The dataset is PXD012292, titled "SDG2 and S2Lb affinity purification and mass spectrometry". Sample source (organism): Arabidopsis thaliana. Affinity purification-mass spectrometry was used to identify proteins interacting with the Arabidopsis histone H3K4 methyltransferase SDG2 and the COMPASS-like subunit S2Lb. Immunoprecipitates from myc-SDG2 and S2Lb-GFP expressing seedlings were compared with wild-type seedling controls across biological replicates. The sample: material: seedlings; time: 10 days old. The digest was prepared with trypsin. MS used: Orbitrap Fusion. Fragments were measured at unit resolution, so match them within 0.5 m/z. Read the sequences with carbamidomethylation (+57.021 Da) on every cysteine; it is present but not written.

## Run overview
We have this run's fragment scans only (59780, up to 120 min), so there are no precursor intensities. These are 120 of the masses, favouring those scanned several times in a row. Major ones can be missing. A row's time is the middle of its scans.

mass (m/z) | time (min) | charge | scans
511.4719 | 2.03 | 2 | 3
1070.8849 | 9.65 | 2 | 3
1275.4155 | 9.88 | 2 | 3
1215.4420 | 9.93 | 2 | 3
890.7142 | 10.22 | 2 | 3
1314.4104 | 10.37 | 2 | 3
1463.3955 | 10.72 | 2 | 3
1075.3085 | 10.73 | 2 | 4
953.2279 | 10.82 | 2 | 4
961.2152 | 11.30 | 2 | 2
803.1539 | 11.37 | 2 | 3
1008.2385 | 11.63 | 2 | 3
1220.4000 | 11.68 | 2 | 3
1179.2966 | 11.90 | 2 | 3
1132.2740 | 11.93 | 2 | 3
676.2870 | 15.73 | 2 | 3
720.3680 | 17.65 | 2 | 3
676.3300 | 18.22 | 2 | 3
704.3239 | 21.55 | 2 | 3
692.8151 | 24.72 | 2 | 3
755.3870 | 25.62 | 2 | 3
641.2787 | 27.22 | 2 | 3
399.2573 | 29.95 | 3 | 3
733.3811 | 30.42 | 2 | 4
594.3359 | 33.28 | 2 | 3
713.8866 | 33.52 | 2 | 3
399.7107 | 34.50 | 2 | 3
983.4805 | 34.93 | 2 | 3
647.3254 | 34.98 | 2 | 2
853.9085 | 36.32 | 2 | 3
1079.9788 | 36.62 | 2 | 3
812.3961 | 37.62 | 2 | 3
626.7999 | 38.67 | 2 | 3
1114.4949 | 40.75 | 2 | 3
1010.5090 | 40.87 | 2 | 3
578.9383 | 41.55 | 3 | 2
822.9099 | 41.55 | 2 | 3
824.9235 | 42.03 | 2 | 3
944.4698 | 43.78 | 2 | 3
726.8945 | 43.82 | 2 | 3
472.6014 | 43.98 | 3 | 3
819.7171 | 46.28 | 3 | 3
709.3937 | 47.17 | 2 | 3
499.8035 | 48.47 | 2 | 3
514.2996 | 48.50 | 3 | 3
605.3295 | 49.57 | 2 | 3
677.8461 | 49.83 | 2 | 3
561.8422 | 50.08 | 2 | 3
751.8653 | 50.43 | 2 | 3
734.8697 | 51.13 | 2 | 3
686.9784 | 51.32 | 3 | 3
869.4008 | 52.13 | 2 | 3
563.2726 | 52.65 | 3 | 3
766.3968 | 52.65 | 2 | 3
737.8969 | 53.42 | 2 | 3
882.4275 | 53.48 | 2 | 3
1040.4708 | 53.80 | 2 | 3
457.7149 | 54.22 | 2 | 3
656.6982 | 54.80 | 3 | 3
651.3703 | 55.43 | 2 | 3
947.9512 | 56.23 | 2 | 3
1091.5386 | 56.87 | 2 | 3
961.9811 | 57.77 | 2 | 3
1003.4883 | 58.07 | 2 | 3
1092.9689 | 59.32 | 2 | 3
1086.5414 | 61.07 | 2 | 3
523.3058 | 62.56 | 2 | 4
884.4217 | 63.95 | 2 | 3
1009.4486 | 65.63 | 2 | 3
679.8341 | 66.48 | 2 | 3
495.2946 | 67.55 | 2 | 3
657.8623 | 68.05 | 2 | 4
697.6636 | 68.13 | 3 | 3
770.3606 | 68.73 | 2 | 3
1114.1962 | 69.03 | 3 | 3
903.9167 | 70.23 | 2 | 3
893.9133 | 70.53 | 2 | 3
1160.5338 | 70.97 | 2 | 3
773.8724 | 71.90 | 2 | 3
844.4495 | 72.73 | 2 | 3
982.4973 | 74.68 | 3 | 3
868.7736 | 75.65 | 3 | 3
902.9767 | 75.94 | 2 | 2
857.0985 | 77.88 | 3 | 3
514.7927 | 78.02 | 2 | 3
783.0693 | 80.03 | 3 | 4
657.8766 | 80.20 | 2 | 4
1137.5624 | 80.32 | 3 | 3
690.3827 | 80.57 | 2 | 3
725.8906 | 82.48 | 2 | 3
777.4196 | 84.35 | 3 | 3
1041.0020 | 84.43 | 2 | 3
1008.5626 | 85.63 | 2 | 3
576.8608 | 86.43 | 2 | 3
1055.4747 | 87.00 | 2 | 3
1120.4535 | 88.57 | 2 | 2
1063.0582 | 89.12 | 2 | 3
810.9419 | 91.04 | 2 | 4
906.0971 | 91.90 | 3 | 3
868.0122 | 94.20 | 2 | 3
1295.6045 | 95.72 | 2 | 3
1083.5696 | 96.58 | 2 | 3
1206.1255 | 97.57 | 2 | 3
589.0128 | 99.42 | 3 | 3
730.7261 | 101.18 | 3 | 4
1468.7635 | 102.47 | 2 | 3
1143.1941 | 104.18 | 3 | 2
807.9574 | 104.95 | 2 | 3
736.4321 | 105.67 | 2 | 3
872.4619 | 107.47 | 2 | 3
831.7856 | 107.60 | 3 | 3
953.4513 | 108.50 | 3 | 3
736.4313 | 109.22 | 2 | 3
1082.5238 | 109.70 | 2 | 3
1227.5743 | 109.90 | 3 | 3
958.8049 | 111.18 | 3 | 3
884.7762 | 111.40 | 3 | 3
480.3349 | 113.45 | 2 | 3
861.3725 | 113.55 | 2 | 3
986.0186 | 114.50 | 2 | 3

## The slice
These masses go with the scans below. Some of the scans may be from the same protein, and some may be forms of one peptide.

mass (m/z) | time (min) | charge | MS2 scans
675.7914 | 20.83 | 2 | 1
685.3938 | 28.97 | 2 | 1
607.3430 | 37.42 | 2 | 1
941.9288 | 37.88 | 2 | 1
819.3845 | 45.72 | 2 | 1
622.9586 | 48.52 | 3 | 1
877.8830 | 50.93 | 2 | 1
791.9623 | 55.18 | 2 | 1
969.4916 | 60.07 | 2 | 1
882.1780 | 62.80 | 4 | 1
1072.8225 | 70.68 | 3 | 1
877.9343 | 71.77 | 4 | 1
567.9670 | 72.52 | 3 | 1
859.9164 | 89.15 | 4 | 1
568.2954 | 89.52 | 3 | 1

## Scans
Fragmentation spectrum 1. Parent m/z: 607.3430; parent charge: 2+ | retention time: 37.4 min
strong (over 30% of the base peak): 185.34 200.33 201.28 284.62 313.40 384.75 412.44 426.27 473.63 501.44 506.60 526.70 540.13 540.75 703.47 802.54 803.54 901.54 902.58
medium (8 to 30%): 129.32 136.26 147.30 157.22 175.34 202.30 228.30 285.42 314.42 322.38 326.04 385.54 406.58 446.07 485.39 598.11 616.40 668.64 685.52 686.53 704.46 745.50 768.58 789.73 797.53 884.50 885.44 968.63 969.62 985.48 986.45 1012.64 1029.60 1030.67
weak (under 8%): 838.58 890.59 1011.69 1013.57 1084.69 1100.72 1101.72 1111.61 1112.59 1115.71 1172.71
Possible sequences:
  LAQVVSDPSLGK [99%]
Source protein: Protochlorophyllide reductase C, chloroplastic (PORC, O48741)
Fragment matches: 129.32 [y1-H2O] | 147.30 [y1] | 157.22 [a2] | 185.34 [b2] | 313.40 [b3] | 412.44 [b4] | 501.44 [y5] | 616.40 [y6] | 685.52 [y7-H2O or a7] | 703.47 [y7] | 704.46 [y7 M+1] | 802.54 [y8] | 803.54 [y8 M+1] | 884.50 [y9-NH3] | 885.44 [y9-NH3 M+1] | 901.54 [y9] | 902.58 [y9 M+1] | 1011.69 [y10-H2O] | 1012.64 [y10-NH3] | 1013.57 [y10-NH3 M+1] | 1029.60 [y10] | 1030.67 [y10 M+1] | 1100.72 [y11] | 1101.72 [y11 M+1]

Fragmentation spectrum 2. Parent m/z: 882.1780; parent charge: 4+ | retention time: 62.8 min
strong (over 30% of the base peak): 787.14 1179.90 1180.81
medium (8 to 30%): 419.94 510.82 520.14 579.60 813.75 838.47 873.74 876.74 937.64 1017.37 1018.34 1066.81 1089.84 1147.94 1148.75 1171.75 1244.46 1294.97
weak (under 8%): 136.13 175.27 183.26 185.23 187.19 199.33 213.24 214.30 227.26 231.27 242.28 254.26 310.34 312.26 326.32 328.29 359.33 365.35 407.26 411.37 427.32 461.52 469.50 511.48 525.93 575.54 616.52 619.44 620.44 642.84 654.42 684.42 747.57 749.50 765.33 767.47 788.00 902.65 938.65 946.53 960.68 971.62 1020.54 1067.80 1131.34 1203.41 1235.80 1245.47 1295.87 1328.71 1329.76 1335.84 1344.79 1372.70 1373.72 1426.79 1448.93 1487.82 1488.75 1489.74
Possible sequences:
  NIHTTSLAVTEPEVNDEFTGDKEAYM(ox)ASVLAR with an M+1 precursor [55%]
  NIHTTSLAVTEPEVN(deam)DEFTGDKEAYM(ox)ASVLAR [40%]
Source protein: Serine decarboxylase (SDC, Q9MA74)
Fragment matches for the first candidate: 136.13 [imm(Y)] | 175.27 [y1] | 183.26 [b3(2+)] | 359.33 [y3] | 365.35 [b3] | 419.94 [b8(2+)] | 469.50 [b9(2+)] | 510.82 [b10-H2O(2+)] | 520.14 [b10(2+)] | 616.52 [y6] | 654.42 [b6] | 767.47 [b7] | 787.14 [y21(3+)] | 838.47 [b8] | 902.65 [y16(2+)] | 937.64 [b9] | 938.65 [b9 M+1] | 1017.37 [y18(2+) or b28-H2O(3+)] | 1066.81 [y19(2+)] | 1179.90 [y21(2+)] | 1244.46 [y22(2+)] | 1294.97 [y23(2+)] | 1426.79 [y13]

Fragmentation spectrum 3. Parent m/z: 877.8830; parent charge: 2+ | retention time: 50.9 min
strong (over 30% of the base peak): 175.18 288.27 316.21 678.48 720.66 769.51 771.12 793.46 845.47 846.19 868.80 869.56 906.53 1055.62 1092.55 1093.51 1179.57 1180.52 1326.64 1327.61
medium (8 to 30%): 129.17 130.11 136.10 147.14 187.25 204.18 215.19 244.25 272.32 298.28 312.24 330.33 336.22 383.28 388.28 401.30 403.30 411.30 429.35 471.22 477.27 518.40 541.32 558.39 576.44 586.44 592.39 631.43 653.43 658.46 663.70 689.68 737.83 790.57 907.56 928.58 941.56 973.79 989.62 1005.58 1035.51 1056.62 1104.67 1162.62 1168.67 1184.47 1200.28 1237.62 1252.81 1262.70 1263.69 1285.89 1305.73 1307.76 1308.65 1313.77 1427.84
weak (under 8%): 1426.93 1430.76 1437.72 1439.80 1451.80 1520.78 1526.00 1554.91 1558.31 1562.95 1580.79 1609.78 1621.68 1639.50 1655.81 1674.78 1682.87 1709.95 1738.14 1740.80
Possible sequences:
  VDTLM(ox)SGEIDCDDLR [99%]
Source protein: Serine decarboxylase (SDC, Q9MA74)
Fragment matches: 175.18 [y1] | 187.25 [a2] | 215.19 [b2] | 288.27 [y2 or a3] | 298.28 [b3-H2O] | 316.21 [b3] | 401.30 [a4] | 403.30 [y3] | 411.30 [b4-H2O] | 429.35 [b4] | 518.40 [y4] | 558.39 [b5-H2O] | 576.44 [b5] | 678.48 [y5] | 720.66 [y12(2+)] | 771.12 [y13(2+)] | 793.46 [y6] | 868.80 [prec-H2O(2+)] | 906.53 [y7] | 907.56 [y7 M+1] | 1035.51 [y8] | 1092.55 [y9] | 1093.51 [y9 M+1] | 1179.57 [y10] | 1180.52 [y10 M+1] | 1237.62 [b11] | 1326.64 [y11] | 1327.61 [y11 M+1] | 1439.80 [y12] | 1580.79 [b14] | 1655.81 [y14]

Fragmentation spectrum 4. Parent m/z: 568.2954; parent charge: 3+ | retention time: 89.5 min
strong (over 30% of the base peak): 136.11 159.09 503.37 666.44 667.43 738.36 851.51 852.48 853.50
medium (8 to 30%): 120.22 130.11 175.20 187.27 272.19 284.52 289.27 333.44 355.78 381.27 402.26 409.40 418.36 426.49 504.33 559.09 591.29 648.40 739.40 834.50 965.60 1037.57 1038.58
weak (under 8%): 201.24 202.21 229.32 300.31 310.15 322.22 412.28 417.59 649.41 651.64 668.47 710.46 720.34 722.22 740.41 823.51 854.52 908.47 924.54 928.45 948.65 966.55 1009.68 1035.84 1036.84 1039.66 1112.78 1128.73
Possible sequences:
  N(deam)GHAPLFLWYTLNR [95%]
Source protein: Serine decarboxylase (SDC, Q9MA74)
Fragment matches: 120.22 [imm(F)] | 136.11 [imm(Y)] | 159.09 [imm(W)] | 175.20 [y1] | 272.19 [y2-NH3] | 289.27 [y2] | 310.15 [b3] | 381.27 [b4] | 402.26 [y3] | 426.49 [b8(2+)] | 503.37 [y4] | 504.33 [y4 M+1] | 591.29 [b6] | 648.40 [y5-H2O] | 651.64 [b11(2+)] | 666.44 [y5] | 667.43 [y5 M+1] | 720.34 [b7-H2O] | 738.36 [b7] | 739.40 [b7 M+1] | 834.50 [y6-H2O or b8-NH3] | 851.51 [b8] | 852.48 [y6] | 853.50 [y6 M+1] | 965.60 [y7] | 966.55 [y7 M+1] | 1037.57 [b9] | 1038.58 [b9 M+1] | 1112.78 [y8]

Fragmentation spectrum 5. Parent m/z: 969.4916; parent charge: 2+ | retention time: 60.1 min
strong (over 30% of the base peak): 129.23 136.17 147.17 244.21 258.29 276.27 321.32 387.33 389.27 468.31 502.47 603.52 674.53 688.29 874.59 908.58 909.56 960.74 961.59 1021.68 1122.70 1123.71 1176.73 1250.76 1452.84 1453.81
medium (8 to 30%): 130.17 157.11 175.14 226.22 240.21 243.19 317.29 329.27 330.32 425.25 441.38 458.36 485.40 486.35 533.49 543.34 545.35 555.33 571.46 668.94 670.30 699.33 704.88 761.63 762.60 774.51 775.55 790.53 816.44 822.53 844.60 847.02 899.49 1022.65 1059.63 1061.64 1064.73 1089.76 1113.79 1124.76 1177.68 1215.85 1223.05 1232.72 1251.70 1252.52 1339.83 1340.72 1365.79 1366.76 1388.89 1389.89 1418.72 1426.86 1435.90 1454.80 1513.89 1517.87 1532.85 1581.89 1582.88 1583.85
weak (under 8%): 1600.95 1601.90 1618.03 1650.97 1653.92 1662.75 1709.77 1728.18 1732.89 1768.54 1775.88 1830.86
Possible sequences:
  VGSLESDQTLSM(ox)ATLIEK [99%]
Source protein: Serine decarboxylase (SDC, Q9MA74)
Fragment matches: 129.23 [a2] | 147.17 [y1] | 157.11 [b2] | 226.22 [b3-H2O] | 244.21 [b3] | 258.29 [y2-H2O] | 276.27 [y2] | 329.27 [a4] | 389.27 [y3] | 458.36 [a5] | 468.31 [b5-H2O] | 485.40 [y4-NH3] | 486.35 [b5] | 502.47 [y4] | 545.35 [a6] | 555.33 [b6-H2O] | 603.52 [y5] | 670.30 [b7-H2O] | 674.53 [y6] | 688.29 [b7] | 816.44 [b8] | 899.49 [b9-H2O] | 908.58 [y8] | 909.56 [y8 M+1] | 960.74 [prec-H2O(2+)] | 1021.68 [y9] | 1022.65 [y9 M+1] | 1122.70 [y10] | 1123.71 [y10 M+1] | 1232.72 [y11-H2O] | 1250.76 [y11] | 1251.70 [y11 M+1] | 1365.79 [y12] | 1366.76 [y12 M+1] | 1418.72 [b14-H2O] | 1452.84 [y13] | 1453.81 [y13 M+1] | 1532.85 [b15-NH3] | 1581.89 [y14] | 1582.88 [y14 M+1] | 1662.75 [b16]

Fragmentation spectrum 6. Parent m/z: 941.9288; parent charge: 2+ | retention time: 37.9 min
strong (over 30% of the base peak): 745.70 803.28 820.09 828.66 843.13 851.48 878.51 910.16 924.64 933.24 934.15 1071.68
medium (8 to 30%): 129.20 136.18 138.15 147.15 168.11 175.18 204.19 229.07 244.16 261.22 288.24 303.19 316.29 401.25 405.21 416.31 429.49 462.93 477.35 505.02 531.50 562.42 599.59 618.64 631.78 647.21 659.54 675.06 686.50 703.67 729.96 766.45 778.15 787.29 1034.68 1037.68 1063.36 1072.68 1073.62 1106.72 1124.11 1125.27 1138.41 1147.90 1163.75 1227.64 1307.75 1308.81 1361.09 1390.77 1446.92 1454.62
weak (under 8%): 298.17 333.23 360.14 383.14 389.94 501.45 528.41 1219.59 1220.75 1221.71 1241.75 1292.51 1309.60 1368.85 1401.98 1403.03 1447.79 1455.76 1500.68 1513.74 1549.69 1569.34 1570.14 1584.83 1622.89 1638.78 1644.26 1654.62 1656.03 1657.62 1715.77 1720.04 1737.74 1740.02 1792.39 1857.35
Compared with scan 3, the neutral mass is about 128.09 Da heavier. The peaks in common include that scan's b3 and b4. Moved by the same mass: that scan's y1 to 303.19 (y2 here), y3 to 531.50 (y4 here), y7 to 1034.68 (y8 here), y8 to 1163.75 (y9 here), y9 to 1220.75 (y10 here).
Possible sequences:
  VDTLM(ox)SGEIDCDDLRK [90%]
Source protein: Serine decarboxylase (SDC, Q9MA74)
Fragment matches: 129.20 [y1-H2O] | 147.15 [y1] | 288.24 [a3] | 298.17 [b3-H2O] | 303.19 [y2] | 316.29 [b3] | 401.25 [a4] | 416.31 [y3] | 429.49 [b4] | 531.50 [y4] | 933.24 [prec-H2O(2+)] | 1034.68 [y8] | 1163.75 [y9] | 1219.59 [b11-H2O] | 1220.75 [y10] | 1307.75 [y11] | 1308.81 [y11 M+1] | 1454.62 [y12] | 1455.76 [y12 M+1]

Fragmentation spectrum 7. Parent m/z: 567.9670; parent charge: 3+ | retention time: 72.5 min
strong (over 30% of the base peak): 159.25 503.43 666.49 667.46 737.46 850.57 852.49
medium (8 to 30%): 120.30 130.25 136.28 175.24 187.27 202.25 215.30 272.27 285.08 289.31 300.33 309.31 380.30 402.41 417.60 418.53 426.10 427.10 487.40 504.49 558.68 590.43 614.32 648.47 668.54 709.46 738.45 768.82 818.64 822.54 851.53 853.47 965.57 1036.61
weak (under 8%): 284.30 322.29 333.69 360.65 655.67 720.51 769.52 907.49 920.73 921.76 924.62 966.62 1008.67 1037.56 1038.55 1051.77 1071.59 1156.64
Against scan 4, this peptide measures about 0.99 Da lighter. Recurring here: that scan's b8(2+), y1, y2, y3, y4, y5, y6 and y7.
Possible sequences:
  NGHAPLFLWYTLNR [99%]
Source protein: Serine decarboxylase (SDC, Q9MA74)
Fragment matches: 120.30 [imm(F)] | 136.28 [imm(Y)] | 159.25 [imm(W)] | 175.24 [y1] | 272.27 [y2-NH3] | 289.31 [y2] | 309.31 [b3] | 333.69 [y5(2+)] | 380.30 [b4] | 402.41 [y3] | 426.10 [b8(2+)] | 503.43 [y4] | 504.49 [y4 M+1] | 590.43 [b6] | 648.47 [y5-H2O] | 666.49 [y5] | 667.46 [y5 M+1] | 720.51 [b7-NH3] | 737.46 [b7] | 738.45 [b7 M+1] | 850.57 [b8] | 851.53 [b8 M+1] | 852.49 [y6] | 853.47 [y6 M+1] | 965.57 [y7] | 966.62 [y7 M+1] | 1036.61 [b9] | 1037.56 [b9 M+1]

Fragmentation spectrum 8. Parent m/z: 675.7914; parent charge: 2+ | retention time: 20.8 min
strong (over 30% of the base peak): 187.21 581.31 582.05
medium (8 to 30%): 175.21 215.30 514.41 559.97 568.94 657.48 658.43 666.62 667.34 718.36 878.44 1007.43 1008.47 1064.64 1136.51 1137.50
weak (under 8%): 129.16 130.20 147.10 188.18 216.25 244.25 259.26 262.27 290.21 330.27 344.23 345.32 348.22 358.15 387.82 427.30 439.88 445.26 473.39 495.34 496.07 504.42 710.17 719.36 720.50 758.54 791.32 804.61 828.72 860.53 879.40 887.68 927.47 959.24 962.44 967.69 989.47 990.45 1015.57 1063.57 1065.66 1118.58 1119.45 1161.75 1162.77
Possible sequences:
  TLEECGFSHDR [99%]
Source protein: Serine decarboxylase (SDC, Q9MA74)
Fragment matches: 175.21 [y1] | 187.21 [a2] | 215.30 [b2] | 290.21 [y2] | 344.23 [b3] | 427.30 [y3] | 439.88 [y7(2+)] | 445.26 [a4] | 473.39 [b4] | 504.42 [y8(2+)] | 514.41 [y4] | 559.97 [y9-H2O(2+)] | 568.94 [y9(2+)] | 666.62 [prec-H2O(2+)] | 718.36 [y6] | 719.36 [y6 M+1] | 860.53 [y7-H2O] | 878.44 [y7] | 879.40 [y7 M+1] | 989.47 [y8-H2O] | 1007.43 [y8] | 1008.47 [y8 M+1] | 1118.58 [y9-H2O] | 1136.51 [y9] | 1137.50 [y9 M+1]

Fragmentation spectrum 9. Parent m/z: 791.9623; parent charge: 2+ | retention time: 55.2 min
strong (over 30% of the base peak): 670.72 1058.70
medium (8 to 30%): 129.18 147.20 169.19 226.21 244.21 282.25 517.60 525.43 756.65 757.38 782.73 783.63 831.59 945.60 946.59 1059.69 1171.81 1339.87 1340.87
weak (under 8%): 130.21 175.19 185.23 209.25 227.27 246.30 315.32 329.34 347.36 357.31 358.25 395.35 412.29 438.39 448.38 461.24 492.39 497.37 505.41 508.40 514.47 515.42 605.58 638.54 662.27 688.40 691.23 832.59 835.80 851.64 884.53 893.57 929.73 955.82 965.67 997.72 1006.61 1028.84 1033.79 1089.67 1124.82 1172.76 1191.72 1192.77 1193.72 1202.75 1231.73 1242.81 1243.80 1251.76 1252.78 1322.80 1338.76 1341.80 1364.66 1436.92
Possible sequences:
  DKPAILNVNIGTTVK [99%]
Source protein: Serine decarboxylase (SDC, Q9MA74)
Fragment matches: 129.18 [y1-H2O] | 147.20 [y1] | 226.21 [b2-H2O] | 244.21 [b2] | 246.30 [y2] | 329.34 [y3-H2O] | 347.36 [y3] | 395.35 [b4-NH3] | 412.29 [b4] | 448.38 [y4] | 497.37 [a5] | 505.41 [y5] | 508.40 [b5-NH3] | 525.43 [b5] | 638.54 [b6] | 670.72 [y13(2+)] | 831.59 [y8] | 832.59 [y8 M+1] | 851.64 [b8] | 945.60 [y9] | 946.59 [y9 M+1] | 965.67 [b9] | 1058.70 [y10] | 1059.69 [y10 M+1] | 1171.81 [y11] | 1172.76 [y11 M+1] | 1242.81 [y12] | 1243.80 [y12 M+1] | 1322.80 [y13-NH3] | 1339.87 [y13] | 1340.87 [y13 M+1] | 1436.92 [b14]

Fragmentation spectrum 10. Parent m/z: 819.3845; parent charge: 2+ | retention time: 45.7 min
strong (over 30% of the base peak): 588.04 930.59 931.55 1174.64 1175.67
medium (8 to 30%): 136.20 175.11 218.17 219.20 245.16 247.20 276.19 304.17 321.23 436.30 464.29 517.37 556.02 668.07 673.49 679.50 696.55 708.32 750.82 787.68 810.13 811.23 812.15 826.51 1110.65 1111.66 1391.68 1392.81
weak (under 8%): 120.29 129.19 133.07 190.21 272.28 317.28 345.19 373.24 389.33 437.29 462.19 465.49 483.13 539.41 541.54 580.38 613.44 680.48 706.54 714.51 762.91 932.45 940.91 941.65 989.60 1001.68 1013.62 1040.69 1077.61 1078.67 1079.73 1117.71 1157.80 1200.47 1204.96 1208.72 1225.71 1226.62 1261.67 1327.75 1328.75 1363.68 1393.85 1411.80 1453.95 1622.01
Possible sequences:
  FVGCPM(ox)PCGVQITR [99%]
Source protein: Serine decarboxylase (SDC, Q9MA74)
Fragment matches: 175.11 [y1] | 219.20 [a2] | 247.20 [b2] | 276.19 [y2 or a3] | 304.17 [b3] | 389.33 [y3] | 436.30 [a4] | 464.29 [b4] | 517.37 [y4] | 539.41 [y9(2+)] | 588.04 [y10(2+)] | 668.07 [y11(2+)] | 673.49 [y6] | 696.55 [y12(2+)] | 708.32 [b6] | 811.23 [prec-NH3(2+)] | 930.59 [y8] | 931.55 [y8 M+1] | 1077.61 [y9] | 1174.64 [y10] | 1175.67 [y10 M+1] | 1391.68 [y12] | 1392.81 [y12 M+1]

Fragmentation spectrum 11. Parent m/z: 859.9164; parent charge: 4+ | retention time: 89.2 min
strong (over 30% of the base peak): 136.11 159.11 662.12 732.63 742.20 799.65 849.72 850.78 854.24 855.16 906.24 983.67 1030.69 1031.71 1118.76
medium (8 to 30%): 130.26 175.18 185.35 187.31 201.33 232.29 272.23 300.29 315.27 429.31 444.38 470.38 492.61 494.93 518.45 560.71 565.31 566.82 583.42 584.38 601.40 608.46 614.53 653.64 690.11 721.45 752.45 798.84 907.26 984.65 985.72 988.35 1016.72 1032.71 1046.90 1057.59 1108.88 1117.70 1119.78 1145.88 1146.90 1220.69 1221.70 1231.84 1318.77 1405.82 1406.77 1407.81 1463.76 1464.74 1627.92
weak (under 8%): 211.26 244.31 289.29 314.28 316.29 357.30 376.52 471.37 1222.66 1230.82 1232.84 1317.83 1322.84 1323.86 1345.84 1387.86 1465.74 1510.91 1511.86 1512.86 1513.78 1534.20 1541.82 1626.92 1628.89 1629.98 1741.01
Possible sequences:
  LWEIERDDYWGYITNCGTEGNLHGILVGR [99%]
Source protein: Serine decarboxylase (SDC, Q9MA74)
Fragment matches: 136.11 [imm(Y)] | 159.11 [imm(W)] | 175.18 [y1] | 232.29 [y2] | 272.23 [a2] | 300.29 [b2] | 314.28 [y3-NH3] | 376.52 [y7(2+)] | 429.31 [b3] | 444.38 [y4] | 494.93 [y14(3+)] | 518.45 [y10(2+)] | 566.82 [y16(3+)] | 614.53 [y6] | 662.12 [y13(2+)] | 732.63 [b11(2+)] | 742.20 [y14(2+)] | 798.84 [y15(2+)] | 849.72 [y16(2+)] | 906.24 [y17(2+)] | 1057.59 [b8] | 1108.88 [y28(3+) or y20(2+)] | 1220.69 [b9] | 1221.70 [b9 M+1] | 1322.84 [y13] | 1406.77 [b10] | 1407.81 [b10 M+1] | 1463.76 [b11] | 1464.74 [b11 M+1] | 1626.92 [b12]

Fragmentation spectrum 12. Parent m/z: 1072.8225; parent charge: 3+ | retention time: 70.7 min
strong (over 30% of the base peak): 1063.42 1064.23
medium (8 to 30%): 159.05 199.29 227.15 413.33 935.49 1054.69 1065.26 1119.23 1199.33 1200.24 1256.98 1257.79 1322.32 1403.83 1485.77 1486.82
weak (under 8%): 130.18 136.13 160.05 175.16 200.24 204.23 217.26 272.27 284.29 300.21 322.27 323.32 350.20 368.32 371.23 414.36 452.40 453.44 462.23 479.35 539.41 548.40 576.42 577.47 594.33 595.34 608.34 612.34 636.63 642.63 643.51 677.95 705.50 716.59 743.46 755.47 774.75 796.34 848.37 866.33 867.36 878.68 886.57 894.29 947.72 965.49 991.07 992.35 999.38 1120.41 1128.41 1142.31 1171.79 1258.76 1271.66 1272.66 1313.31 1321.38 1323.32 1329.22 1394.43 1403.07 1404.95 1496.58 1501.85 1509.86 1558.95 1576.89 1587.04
Possible sequences:
  LIWYEDGSQPPCLASEVGTNNCICPAHK [90%]
Source protein: Serine decarboxylase (SDC, Q9MA74)
Fragment matches: 130.18 [y1-NH3] | 136.13 [imm(Y)] | 159.05 [imm(W)] | 199.29 [a2] | 227.15 [b2] | 284.29 [y2] | 413.33 [b3] | 452.40 [y4] | 453.44 [y4 M+1] | 576.42 [b4] | 594.33 [y5-H2O] | 612.34 [y5] | 705.50 [b5] | 935.49 [y25(3+)] | 999.38 [y8] | 1063.42 [y19(2+)] | 1199.33 [y22(2+)] | 1256.98 [y23(2+)] | 1271.66 [y11] | 1272.66 [y11 M+1] | 1321.38 [y24(2+)]

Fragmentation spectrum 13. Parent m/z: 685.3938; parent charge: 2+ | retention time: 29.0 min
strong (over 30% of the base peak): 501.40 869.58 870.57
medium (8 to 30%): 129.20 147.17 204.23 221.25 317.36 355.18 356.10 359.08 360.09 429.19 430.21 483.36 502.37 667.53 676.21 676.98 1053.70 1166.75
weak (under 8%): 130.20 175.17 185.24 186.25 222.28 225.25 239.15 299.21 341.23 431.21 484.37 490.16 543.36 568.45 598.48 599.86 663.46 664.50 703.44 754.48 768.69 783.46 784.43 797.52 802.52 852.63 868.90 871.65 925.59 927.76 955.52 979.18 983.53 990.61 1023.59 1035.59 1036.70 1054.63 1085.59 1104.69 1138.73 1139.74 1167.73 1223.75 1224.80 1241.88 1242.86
Compared with scan 1, this peptide measures about 156.10 Da heavier. Recurring here: that scan's y1, y5, y7 and y8. Shifted by that mass: scan 1's b2 to 341.23 (b3 here), b4 to 568.45 (b5 here).
Possible sequences:
  RLAQVVSDPSLGK [99%]
Source protein: Protochlorophyllide reductase C, chloroplastic (PORC, O48741)
Fragment matches: 129.20 [a1 or y1-H2O] | 147.17 [y1] | 186.25 [y2-H2O] | 204.23 [y2] | 299.21 [y3-H2O] | 317.36 [y3] | 341.23 [b3] | 483.36 [y5-H2O] | 501.40 [y5] | 502.37 [y5 M+1] | 568.45 [b5] | 667.53 [b6] | 703.44 [y7] | 754.48 [b7] | 784.43 [y8-H2O] | 802.52 [y8] | 852.63 [b8-NH3] | 869.58 [b8] | 870.57 [b8 M+1] | 1035.59 [b10-H2O] | 1053.70 [b10] | 1054.63 [b10 M+1] | 1138.73 [a11] | 1166.75 [b11] | 1167.73 [b11 M+1] | 1223.75 [b12] | 1224.80 [b12 M+1]

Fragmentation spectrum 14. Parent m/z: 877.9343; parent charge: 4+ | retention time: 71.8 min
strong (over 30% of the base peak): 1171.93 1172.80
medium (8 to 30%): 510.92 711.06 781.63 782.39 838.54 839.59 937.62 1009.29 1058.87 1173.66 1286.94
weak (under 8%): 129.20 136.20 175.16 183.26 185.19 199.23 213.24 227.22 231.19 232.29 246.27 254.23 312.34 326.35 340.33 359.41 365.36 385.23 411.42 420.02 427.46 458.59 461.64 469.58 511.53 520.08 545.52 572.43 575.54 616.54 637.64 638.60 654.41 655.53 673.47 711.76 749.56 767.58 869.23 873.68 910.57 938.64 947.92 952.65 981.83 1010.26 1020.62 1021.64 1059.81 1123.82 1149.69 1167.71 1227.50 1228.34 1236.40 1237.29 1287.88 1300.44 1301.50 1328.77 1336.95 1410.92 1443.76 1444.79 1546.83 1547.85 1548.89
Possible sequences:
  NIHTTSLAVTEPEVNDEFTGDKEAYMASVLAR [90%]
Source protein: Serine decarboxylase (SDC, Q9MA74)
Fragment matches: 136.20 [imm(Y)] | 175.16 [y1] | 183.26 [b3(2+)] | 246.27 [y2] | 359.41 [y3] | 365.36 [b3] | 420.02 [b8(2+)] | 458.59 [y4] | 469.58 [b9(2+)] | 510.92 [b10-H2O(2+)] | 520.08 [b10(2+)] | 545.52 [y5] | 616.54 [y6] | 654.41 [b6] | 767.58 [b7] | 781.63 [y21(3+)] | 838.54 [b8] | 839.59 [b8 M+1] | 873.68 [prec-H2O(4+)] | 910.57 [y8] | 937.62 [b9] | 938.64 [b9 M+1] | 1009.29 [y18(2+)] | 1020.62 [b10-H2O] | 1058.87 [y19(2+)] | 1149.69 [b11-H2O] | 1167.71 [b11] | 1171.93 [y21(2+)] | 1236.40 [y22(2+)] | 1286.94 [y23(2+)]

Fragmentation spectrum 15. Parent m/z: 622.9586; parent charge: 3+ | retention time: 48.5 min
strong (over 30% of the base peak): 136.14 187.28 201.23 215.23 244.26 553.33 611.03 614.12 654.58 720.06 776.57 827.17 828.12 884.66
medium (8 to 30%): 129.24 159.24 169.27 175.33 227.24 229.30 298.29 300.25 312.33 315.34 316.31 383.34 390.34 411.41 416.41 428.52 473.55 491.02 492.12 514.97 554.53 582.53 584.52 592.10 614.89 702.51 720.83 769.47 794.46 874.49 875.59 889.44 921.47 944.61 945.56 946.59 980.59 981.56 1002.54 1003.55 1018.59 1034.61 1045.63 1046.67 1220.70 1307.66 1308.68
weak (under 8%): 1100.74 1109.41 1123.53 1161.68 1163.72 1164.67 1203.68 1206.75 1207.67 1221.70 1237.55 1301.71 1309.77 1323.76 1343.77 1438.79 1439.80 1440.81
Against scan 6, the neutral mass is about 15.99 Da lighter. Shared peaks include scan 6's b3, y3, y8, y9, y10 and y11. Moved by the same mass: scan 6's y12 to 1438.79.
Possible sequences:
  VDTLMSGEIDCDDLRK [99%]
Source protein: Serine decarboxylase (SDC, Q9MA74)
Fragment matches: 187.28 [a2] | 215.23 [b2] | 298.29 [b3-H2O] | 316.31 [b3] | 416.41 [y3] | 582.53 [y9(2+)] | 611.03 [y10(2+)] | 654.58 [y11(2+)] | 720.06 [y12(2+)] | 776.57 [y13(2+)] | 827.17 [y14(2+)] | 875.59 [y15-H2O(2+)] | 884.66 [y15(2+)] | 921.47 [y7] | 1034.61 [y8] | 1163.72 [y9] | 1220.70 [y10] | 1307.66 [y11] | 1308.68 [y11 M+1] | 1438.79 [y12] | 1439.80 [y12 M+1]

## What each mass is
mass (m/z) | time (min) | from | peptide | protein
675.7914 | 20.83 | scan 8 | TLEECGFSHDR | SDC
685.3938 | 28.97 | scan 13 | RLAQVVSDPSLGK | PORC
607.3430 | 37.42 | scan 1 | LAQVVSDPSLGK | PORC
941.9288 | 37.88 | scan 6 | VDTLM(ox)SGEIDCDDLRK | SDC
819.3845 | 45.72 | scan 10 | FVGCPM(ox)PCGVQITR | SDC
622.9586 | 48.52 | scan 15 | VDTLMSGEIDCDDLRK | SDC
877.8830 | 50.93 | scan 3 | VDTLM(ox)SGEIDCDDLR | SDC
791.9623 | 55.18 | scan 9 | DKPAILNVNIGTTVK | SDC
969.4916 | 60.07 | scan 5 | VGSLESDQTLSM(ox)ATLIEK | SDC
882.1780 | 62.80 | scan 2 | NIHTTSLAVTEPEVNDEFTGDKEAYM(ox)ASVLAR with an M+1 precursor (uncertain) | SDC
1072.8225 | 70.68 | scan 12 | LIWYEDGSQPPCLASEVGTNNCICPAHK | SDC
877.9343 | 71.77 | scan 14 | NIHTTSLAVTEPEVNDEFTGDKEAYMASVLAR | SDC
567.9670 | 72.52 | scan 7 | NGHAPLFLWYTLNR | SDC
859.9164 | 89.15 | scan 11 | LWEIERDDYWGYITNCGTEGNLHGILVGR | SDC
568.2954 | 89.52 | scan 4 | N(deam)GHAPLFLWYTLNR | SDC

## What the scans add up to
- Scans 1 and 13: 2 peptides of Protochlorophyllide reductase C, chloroplastic (PORC, O48741). These scans cover residues 347-359 of its 401 residues.
- Scans 2, 3, 4, 5, 6, 7, 8, 9, 10, 11, 12, 14 and 15: 10 peptides of Serine decarboxylase (SDC, Q9MA74). These scans cover residues 2-19, 63-94, 158-186, 218-233, 240-254, 266-276, 315-328, 354-367 and 455-482 of its 482 residues.